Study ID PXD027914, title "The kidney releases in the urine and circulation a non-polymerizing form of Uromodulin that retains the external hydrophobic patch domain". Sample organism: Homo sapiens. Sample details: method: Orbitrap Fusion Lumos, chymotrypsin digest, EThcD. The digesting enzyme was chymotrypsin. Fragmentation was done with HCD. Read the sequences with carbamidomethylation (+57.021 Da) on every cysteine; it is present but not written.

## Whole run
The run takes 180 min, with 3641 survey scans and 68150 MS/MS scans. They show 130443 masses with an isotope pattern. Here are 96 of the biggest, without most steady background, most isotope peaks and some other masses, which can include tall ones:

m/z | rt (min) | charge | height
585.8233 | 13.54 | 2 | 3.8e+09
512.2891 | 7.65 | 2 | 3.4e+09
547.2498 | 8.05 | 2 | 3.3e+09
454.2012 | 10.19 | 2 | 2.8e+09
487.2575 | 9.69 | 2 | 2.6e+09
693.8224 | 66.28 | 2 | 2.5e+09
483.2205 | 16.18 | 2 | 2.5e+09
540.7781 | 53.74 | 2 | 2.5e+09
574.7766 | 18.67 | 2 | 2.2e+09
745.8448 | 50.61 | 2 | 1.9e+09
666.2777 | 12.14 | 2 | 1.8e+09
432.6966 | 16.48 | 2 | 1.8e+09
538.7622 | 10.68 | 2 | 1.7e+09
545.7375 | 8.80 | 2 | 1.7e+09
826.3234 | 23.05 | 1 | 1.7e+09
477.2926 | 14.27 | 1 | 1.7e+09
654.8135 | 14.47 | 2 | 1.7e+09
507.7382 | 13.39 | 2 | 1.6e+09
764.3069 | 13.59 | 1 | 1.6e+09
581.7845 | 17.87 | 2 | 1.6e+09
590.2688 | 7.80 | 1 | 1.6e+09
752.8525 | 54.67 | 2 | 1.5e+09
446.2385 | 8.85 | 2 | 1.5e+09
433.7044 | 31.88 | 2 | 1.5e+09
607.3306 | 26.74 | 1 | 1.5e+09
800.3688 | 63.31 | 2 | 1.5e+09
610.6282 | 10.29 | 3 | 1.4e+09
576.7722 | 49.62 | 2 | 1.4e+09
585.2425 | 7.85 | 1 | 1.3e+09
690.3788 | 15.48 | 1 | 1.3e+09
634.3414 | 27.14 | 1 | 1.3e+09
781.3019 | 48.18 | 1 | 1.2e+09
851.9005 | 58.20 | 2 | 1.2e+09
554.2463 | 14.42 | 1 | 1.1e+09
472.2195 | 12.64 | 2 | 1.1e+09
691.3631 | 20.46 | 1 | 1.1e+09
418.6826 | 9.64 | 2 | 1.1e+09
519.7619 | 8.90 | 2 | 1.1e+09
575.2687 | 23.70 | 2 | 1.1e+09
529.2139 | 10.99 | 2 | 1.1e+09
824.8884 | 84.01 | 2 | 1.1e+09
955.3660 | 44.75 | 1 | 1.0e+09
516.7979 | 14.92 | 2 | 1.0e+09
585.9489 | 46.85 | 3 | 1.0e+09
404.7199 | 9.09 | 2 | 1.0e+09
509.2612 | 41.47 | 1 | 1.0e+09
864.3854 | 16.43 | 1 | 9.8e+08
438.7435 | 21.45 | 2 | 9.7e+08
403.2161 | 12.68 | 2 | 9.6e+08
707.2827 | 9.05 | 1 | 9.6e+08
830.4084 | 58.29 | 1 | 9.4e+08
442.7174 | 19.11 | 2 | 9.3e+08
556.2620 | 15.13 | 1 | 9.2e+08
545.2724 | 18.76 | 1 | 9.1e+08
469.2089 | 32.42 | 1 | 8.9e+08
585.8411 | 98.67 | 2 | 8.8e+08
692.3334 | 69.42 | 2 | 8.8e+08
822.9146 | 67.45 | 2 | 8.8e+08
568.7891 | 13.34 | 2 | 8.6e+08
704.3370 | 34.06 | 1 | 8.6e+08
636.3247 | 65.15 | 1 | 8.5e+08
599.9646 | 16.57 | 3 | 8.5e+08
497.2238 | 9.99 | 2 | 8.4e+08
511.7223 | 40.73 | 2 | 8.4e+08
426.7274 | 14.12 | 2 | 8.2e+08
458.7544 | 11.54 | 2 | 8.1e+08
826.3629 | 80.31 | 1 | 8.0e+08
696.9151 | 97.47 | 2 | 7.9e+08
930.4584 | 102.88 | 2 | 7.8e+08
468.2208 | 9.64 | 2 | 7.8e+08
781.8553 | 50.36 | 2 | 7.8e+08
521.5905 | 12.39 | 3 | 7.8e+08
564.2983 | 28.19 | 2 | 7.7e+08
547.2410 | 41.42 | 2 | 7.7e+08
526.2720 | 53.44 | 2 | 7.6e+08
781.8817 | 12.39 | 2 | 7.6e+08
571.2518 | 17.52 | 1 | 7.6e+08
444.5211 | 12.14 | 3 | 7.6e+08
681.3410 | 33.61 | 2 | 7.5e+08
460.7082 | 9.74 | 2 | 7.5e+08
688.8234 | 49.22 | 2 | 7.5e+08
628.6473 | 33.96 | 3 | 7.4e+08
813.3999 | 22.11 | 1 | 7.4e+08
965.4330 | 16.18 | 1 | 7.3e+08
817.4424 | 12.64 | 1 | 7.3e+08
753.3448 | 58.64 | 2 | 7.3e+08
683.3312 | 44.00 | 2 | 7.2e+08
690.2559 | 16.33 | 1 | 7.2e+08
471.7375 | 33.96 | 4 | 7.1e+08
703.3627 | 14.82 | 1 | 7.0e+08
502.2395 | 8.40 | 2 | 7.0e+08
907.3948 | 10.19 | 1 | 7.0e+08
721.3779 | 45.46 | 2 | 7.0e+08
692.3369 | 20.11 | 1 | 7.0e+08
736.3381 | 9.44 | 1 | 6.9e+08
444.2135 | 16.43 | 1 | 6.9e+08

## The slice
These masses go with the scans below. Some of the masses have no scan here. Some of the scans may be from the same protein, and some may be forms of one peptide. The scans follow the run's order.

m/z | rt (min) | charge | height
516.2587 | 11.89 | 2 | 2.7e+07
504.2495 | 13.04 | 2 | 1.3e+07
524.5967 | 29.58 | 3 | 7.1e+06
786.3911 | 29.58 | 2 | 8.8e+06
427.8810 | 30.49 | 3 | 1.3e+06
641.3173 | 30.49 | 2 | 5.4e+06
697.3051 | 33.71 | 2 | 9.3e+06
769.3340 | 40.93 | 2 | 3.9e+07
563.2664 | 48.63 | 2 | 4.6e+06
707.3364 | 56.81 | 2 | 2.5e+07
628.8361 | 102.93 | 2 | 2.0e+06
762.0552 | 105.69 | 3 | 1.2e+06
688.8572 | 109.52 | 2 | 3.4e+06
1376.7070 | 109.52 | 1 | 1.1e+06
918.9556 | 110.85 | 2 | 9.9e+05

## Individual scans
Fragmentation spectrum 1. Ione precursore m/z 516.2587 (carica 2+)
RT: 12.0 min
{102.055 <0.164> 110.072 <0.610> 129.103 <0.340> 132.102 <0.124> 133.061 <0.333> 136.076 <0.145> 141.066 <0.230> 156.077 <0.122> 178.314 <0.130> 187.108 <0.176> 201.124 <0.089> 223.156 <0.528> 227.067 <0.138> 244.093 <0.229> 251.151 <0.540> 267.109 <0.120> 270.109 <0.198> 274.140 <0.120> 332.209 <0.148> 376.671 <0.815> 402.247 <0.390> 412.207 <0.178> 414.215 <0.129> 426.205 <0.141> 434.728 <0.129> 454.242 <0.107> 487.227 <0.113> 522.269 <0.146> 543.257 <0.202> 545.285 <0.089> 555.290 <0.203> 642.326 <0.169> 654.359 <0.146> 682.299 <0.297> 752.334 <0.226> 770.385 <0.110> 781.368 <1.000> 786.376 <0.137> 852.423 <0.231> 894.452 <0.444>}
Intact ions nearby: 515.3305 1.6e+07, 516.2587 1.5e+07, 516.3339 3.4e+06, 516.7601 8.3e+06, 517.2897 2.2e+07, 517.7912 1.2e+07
First choice: HLVCPSRY
Match probability: 0.99
Protein: Beta-1,4-glucuronyltransferase 1 (B4GAT1, O43505)
Fragment annotation:
522.269,y4
682.299,y5
781.368,y6
894.452,y7
251.151,b2
332.209,b3-H2O
223.156,a2
110.072,Imm-H
136.076,Imm-Y

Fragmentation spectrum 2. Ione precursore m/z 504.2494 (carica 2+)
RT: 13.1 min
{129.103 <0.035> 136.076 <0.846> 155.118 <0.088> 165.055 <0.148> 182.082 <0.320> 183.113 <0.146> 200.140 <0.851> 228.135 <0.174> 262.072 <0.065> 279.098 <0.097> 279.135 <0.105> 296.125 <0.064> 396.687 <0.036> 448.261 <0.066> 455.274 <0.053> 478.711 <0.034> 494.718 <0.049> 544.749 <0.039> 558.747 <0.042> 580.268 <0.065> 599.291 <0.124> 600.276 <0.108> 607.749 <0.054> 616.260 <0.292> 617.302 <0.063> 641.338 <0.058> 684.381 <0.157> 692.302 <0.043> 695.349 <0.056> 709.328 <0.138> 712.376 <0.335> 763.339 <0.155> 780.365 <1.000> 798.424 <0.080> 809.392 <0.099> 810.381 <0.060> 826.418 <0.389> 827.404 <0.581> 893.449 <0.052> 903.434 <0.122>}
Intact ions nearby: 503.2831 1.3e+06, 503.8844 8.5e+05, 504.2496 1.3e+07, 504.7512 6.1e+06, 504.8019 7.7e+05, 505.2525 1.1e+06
First choice: NLAREGANY
Match probability: 0.99
Protein: Beta-1,4-glucuronyltransferase 1 (B4GAT1, O43505)
Fragment annotation:
182.082,y1
296.125,y2
709.328,y6
780.365,y7
893.449,y8
228.135,b2
455.274,b4
641.338,b6
712.376,b7
826.418,b8
279.098,y2-NH3
692.302,y6-NH3
763.339,y7-NH3
695.349,b7-NH3
809.392,b8-NH3
200.140,a2
684.381,a7
798.424,a8
136.076,Imm-Y

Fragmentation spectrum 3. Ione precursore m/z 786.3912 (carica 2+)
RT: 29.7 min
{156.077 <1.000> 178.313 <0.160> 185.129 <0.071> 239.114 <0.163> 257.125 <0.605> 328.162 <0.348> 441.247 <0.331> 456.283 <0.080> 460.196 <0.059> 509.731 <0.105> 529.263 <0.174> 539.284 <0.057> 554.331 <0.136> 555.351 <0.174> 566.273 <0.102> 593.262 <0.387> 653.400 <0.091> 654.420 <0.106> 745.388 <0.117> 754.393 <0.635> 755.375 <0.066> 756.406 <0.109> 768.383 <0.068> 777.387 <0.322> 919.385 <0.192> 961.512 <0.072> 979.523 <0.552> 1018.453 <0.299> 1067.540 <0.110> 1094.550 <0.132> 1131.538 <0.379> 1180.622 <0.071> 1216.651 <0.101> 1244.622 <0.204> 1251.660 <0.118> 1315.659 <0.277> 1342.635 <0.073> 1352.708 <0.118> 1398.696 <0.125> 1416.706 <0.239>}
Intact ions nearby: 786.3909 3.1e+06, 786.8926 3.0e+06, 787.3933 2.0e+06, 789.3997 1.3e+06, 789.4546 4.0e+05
First choice: KTTM[Oxidation]DPNDVILATH
Match probability: 0.99
Protein: Beta-1,4-glucuronyltransferase 1 (B4GAT1, O43505)
Fragment annotation:
156.077,y1
257.125,y2
328.162,y3
441.247,y4
554.331,y5
653.400,y6
979.523,y9
1094.550,y10
1342.635,y12
593.262,b5
919.385,b8
460.196,b8++
1018.453,b9
509.731,b9++
1131.538,b10
566.273,b10++
1244.622,b11
1315.659,b12
1416.706,b13
239.114,y2-H2O
961.512,y9-H2O
529.263,b5-CH4SO
1067.540,b10-CH4SO
1180.622,b11-CH4SO
1251.660,b12-CH4SO
1352.708,b13-CH4SO
1398.696,b13-H2O
754.393,precursor-CH4SO++
777.387,precursor-H2O++
185.129,LA internal
539.284,PNDVI internal

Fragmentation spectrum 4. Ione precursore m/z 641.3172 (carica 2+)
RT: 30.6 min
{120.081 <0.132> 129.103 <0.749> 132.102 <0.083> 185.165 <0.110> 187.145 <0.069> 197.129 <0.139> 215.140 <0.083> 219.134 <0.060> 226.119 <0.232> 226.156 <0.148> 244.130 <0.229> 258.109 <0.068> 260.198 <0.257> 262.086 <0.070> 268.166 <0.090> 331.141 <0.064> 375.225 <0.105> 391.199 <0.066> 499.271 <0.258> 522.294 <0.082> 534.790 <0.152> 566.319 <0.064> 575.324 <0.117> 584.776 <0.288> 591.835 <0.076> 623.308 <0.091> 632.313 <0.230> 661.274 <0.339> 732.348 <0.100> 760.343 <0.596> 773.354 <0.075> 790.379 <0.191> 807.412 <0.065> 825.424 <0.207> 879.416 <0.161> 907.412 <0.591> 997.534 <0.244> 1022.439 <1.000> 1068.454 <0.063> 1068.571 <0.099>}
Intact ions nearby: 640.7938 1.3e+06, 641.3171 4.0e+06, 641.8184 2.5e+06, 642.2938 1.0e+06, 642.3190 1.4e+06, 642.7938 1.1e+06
First choice: RSCQEVFDKL
Match probability: 0.98
Protein: Beta-1,4-glucuronyltransferase 1 (B4GAT1, O43505)
Fragment annotation:
132.102,y1
260.198,y2
375.225,y3
522.294,y4
661.274,b5
331.141,b5++
760.343,b6
907.412,b7
1022.439,b8
732.348,a6
879.416,a7
632.313,precursor-H2O++
244.130,DK internal
258.109,QE internal
391.199,FDK internal
120.081,Imm-F

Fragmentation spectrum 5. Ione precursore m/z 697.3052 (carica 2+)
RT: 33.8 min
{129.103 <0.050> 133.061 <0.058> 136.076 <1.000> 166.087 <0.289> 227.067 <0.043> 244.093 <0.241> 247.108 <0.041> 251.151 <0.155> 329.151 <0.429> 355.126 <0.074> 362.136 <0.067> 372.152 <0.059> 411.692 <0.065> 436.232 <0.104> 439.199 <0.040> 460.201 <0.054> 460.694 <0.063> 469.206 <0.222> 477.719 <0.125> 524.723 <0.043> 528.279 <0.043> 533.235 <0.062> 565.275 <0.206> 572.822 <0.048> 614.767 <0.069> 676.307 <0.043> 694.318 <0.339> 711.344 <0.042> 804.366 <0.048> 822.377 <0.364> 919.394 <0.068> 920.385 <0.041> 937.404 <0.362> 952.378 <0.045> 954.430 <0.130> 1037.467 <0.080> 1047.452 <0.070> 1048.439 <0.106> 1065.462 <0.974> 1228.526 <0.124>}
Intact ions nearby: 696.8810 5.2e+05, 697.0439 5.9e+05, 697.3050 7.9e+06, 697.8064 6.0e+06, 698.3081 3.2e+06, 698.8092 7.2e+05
First choice: LHGQEEQDQYF
Match probability: 0.99
Protein: Beta-1,4-glucuronyltransferase 1 (B4GAT1, O43505)
Fragment annotation:
166.087,y1
329.151,y2
251.151,b2
436.232,b4
565.275,b5
694.318,b6
822.377,b7
411.692,b7++
937.404,b8
469.206,b8++
1065.462,b9
533.235,b9++
1228.526,b10
614.767,b10++
439.199,y3-H2O
676.307,b6-H2O
804.366,b7-H2O
919.394,b8-H2O
920.385,b8-NH3
460.201,b8-H2O++
460.694,b8-NH3++
1047.452,b9-H2O
1048.439,b9-NH3
524.723,b9-NH3++
1037.467,a9
244.093,QD internal
372.152,QDQ internal
136.076,Imm-Y

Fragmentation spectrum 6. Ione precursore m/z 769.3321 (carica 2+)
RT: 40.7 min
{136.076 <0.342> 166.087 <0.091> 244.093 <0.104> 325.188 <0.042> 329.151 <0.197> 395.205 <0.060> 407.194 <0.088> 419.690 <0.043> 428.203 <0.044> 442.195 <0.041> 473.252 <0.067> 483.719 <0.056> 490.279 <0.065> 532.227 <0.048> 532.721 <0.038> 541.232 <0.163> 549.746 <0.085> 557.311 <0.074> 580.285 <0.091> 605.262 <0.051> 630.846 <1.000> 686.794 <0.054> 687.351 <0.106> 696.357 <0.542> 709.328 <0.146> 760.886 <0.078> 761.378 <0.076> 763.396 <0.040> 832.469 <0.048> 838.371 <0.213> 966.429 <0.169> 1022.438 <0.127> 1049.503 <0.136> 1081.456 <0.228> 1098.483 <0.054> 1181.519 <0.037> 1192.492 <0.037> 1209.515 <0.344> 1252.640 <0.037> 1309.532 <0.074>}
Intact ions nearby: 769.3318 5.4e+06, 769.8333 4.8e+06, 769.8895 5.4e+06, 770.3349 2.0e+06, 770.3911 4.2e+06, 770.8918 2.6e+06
Relative to scan 5, the neutral mass is about 144.05 Da heavier. The peaks in common include scan 5's y1 and y2. Shifted by that mass: that scan's b2 to 395.205 (b4 here), b4 to 580.285 (b6 here), b5 to 709.328 (b7 here), b6 to 838.371 (b8 here), b7 to 966.429 (b9 here).
First choice: SGLHGQEEQDQYF
Match probability: 0.99
Protein: Beta-1,4-glucuronyltransferase 1 (B4GAT1, O43505)
Fragment annotation:
166.087,y1
329.151,y2
395.205,b4
580.285,b6
709.328,b7
838.371,b8
419.690,b8++
966.429,b9
483.719,b9++
1081.456,b10
541.232,b10++
1209.515,b11
605.262,b11++
686.794,b12++
532.227,b10-H2O++
532.721,b10-NH3++
1192.492,b11-NH3
1181.519,a11
244.093,QD internal
136.076,Imm-Y

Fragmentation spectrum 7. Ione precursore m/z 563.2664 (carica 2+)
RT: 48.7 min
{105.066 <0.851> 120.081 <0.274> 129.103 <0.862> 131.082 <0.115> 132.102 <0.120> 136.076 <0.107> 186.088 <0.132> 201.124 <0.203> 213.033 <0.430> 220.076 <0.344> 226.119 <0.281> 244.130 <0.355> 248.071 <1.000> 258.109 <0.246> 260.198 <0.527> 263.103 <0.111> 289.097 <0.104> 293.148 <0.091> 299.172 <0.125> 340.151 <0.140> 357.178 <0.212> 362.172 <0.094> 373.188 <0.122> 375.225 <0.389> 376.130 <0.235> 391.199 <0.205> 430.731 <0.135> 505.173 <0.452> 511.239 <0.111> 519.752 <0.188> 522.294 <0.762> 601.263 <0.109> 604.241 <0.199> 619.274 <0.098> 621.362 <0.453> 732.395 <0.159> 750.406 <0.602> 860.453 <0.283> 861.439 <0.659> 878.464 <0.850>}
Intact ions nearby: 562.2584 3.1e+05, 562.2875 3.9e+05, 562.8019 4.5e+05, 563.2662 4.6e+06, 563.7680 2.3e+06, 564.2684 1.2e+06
Compared with scan 4, the neutral mass is about 156.10 Da lighter. The peaks in common include scan 4's y1, y2, y3 and y4. Moved by the same mass: scan 4's b5 to 505.173 (b4 here), b6 to 604.241 (b5 here).
First choice: SCQEVFDKL
Match probability: 0.99
Protein: Beta-1,4-glucuronyltransferase 1 (B4GAT1, O43505)
Fragment annotation:
132.102,y1
260.198,y2
375.225,y3
522.294,y4
621.362,y5
750.406,y6
878.464,y7
519.752,y8++
248.071,b2
376.130,b3
505.173,b4
604.241,b5
732.395,y6-H2O
860.453,y7-H2O
861.439,y7-NH3
430.731,y7-H2O++
511.239,y8-NH3++
220.076,a2
244.130,DK internal
258.109,QE internal
263.103,FD internal
289.097,CQ internal
357.178,QEV internal
362.172,VFD internal
391.199,FDK internal
120.081,Imm-F

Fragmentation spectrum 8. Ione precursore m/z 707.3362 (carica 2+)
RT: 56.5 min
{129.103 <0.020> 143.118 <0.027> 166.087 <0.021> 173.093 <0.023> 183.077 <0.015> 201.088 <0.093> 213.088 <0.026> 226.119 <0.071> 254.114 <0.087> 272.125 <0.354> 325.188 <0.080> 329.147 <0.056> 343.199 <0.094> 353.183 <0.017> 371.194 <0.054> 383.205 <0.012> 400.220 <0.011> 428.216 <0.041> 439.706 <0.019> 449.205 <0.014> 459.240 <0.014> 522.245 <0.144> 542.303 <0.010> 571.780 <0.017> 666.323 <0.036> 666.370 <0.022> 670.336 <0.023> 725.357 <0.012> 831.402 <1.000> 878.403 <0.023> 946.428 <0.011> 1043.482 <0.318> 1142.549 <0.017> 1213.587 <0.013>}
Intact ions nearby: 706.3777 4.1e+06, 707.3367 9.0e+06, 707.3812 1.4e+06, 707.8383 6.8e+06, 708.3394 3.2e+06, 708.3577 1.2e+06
First choice: EAAVPDPREPGEF
Match probability: 0.99
Protein: Beta-1,4-glucuronyltransferase 1 (B4GAT1, O43505)
Fragment annotation:
166.087,y1
449.205,y4
831.402,y7
946.428,y8
1043.482,y9
522.245,y9++
1142.549,y10
571.780,y10++
1213.587,y11
201.088,b2
272.125,b3
371.194,b4
183.077,b2-H2O
254.114,b3-H2O
353.183,b4-H2O
173.093,a2
343.199,a4
213.088,PD internal
383.205,PRE internal
666.323,PREPGE internal

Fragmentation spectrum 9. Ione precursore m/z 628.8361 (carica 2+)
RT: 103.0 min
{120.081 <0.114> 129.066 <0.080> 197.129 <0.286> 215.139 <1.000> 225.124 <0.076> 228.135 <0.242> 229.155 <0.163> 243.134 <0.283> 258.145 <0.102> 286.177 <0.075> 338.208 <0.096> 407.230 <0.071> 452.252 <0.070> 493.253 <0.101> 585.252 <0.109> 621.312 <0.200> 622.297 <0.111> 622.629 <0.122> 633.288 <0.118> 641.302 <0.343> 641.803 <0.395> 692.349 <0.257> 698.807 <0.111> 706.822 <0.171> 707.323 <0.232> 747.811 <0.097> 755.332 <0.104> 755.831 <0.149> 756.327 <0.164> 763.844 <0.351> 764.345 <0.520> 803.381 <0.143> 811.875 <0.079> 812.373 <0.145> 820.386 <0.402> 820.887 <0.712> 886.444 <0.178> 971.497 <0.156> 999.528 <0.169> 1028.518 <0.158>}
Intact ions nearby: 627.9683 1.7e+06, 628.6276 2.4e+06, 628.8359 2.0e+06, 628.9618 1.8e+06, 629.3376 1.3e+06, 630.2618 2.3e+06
First choice: SGLLERWEGPL
Match probability: 0.90
Protein: Beta-1,4-glucuronyltransferase 1 (B4GAT1, O43505)
Fragment annotation:
229.155,y2
286.177,y3
886.444,y7
999.528,y8
258.145,b3
971.497,b8
1028.518,b9

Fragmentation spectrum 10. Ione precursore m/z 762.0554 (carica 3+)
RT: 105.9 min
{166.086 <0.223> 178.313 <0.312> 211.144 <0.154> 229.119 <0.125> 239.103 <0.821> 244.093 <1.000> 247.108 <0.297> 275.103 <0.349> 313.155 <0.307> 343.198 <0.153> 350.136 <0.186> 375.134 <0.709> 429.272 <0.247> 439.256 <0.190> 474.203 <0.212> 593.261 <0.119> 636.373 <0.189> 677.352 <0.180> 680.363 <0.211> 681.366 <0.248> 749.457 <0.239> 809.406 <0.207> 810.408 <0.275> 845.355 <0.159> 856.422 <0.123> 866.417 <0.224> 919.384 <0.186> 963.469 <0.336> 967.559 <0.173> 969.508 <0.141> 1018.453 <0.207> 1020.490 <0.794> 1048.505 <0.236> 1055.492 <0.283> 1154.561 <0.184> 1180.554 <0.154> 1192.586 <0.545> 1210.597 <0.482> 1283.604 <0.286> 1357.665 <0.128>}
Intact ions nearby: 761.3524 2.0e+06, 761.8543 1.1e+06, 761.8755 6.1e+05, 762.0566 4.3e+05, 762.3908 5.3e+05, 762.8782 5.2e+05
Relative to scan 3, this peptide measures about 712.38 Da heavier. The peaks in common include that scan's b5, b8 and b9. Shifted by that mass: that scan's y2 to 969.508 (y9 here).
First choice: KTTM[Oxidation]DPNDVILATHASVDNLL
Match probability: 0.90
Protein: Beta-1,4-glucuronyltransferase 1 (B4GAT1, O43505)
Fragment annotation:
969.508,y9
593.261,b5
919.384,b8
1018.453,b9
856.422,b16++
963.469,b18++
1020.490,b19++

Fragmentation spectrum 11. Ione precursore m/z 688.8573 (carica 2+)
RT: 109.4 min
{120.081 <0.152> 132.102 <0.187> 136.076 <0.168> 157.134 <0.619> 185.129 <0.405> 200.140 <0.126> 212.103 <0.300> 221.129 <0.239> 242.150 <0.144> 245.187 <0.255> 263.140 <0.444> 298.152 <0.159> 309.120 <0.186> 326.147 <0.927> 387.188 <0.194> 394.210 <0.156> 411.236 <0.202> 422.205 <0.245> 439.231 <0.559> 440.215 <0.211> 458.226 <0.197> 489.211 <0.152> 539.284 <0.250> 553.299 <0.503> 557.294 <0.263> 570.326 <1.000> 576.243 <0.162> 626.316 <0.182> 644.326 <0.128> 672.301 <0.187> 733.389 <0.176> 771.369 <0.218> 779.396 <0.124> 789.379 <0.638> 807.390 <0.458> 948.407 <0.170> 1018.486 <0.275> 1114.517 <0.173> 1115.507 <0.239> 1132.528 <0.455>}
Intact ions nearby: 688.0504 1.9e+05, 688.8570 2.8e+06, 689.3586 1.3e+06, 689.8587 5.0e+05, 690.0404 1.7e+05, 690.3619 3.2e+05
First choice: ALGTN[Deamidated]VSYPNNLL
Match probability: 0.98
Protein: Beta-1,4-glucuronyltransferase 1 (B4GAT1, O43505)
Fragment annotation:
132.102,y1
245.187,y2
570.326,y5
733.389,y6
185.129,b2
242.150,b3
458.226,b5
557.294,b6
644.326,b7
807.390,b8
1018.486,b10
1132.528,b11
553.299,y5-NH3
440.215,b5-H2O
539.284,b6-H2O
626.316,b7-H2O
789.379,b8-H2O
1114.517,b11-H2O
1115.507,b11-NH3
157.134,a2
779.396,a8
212.103,PN internal
326.147,PNN internal
387.188,LGTN[Deamidated] internal
439.231,PNNL internal
489.211,YPNN internal
136.076,Imm-Y

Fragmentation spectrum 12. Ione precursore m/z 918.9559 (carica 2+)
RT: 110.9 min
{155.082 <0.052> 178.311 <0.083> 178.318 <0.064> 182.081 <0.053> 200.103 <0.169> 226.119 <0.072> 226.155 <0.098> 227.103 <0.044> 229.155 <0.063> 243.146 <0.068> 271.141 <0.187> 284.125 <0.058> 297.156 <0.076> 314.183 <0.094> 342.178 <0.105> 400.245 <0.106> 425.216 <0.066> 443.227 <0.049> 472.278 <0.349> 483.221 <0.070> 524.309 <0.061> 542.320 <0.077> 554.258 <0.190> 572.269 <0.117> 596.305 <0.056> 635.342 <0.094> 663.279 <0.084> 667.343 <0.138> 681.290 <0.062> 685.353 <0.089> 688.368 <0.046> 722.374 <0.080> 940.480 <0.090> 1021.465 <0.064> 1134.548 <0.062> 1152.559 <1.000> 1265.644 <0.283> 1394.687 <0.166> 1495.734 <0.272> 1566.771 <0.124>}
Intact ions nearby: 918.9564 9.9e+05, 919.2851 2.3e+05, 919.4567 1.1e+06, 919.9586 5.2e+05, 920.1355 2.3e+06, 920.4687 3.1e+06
First choice: GAAAATEIPDFASYPKDL
Match probability: 0.99
Protein: UDP-GlcNAc:betaGal beta-1,3-N-acetylglucosaminyltransferase 8 (B3GNT8, Q7Z7M8)
Fragment annotation:
472.278,y4
635.342,y5
722.374,y6
940.480,y8
1152.559,y10
1265.644,y11
1394.687,y12
1495.734,y13
1566.771,y14
200.103,b3
271.141,b4
342.178,b5
443.227,b6
572.269,b7
685.353,b8
1134.548,y10-H2O
425.216,b6-H2O
554.258,b7-H2O
667.343,b8-H2O
243.146,a4
314.183,a5
226.155,PK internal
681.290,PDFASY internal

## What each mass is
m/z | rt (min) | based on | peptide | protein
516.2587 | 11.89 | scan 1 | HLVCPSRY | B4GAT1
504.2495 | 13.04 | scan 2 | NLAREGANY | B4GAT1
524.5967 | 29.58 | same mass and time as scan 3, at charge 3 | KTTM[Oxidation]DPNDVILATH | B4GAT1
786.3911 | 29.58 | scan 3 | KTTM[Oxidation]DPNDVILATH | B4GAT1
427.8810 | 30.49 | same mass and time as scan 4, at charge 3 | RSCQEVFDKL | B4GAT1
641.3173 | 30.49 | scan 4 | RSCQEVFDKL | B4GAT1
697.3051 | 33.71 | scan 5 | LHGQEEQDQYF | B4GAT1
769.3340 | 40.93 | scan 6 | SGLHGQEEQDQYF | B4GAT1
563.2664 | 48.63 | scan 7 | SCQEVFDKL | B4GAT1
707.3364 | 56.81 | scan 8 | EAAVPDPREPGEF | B4GAT1
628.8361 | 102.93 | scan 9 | SGLLERWEGPL | B4GAT1
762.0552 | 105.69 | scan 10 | KTTM[Oxidation]DPNDVILATHASVDNLL | B4GAT1
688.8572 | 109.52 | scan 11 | ALGTN[Deamidated]VSYPNNLL | B4GAT1
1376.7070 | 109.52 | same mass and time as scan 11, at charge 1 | ALGTN[Deamidated]VSYPNNLL | B4GAT1
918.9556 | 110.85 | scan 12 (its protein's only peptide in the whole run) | GAAAATEIPDFASYPKDL | B3GNT8 (rests on one peptide)

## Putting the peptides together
- Scans 1, 2, 3, 4, 5, 6, 7, 8, 9, 10 and 11: 11 peptides of Beta-1,4-glucuronyltransferase 1 (B4GAT1, O43505). These scans cover residues 34-46, 87-107, 110-120, 156-176, 180-189, 200-212 and 214-222 of its 415 residues.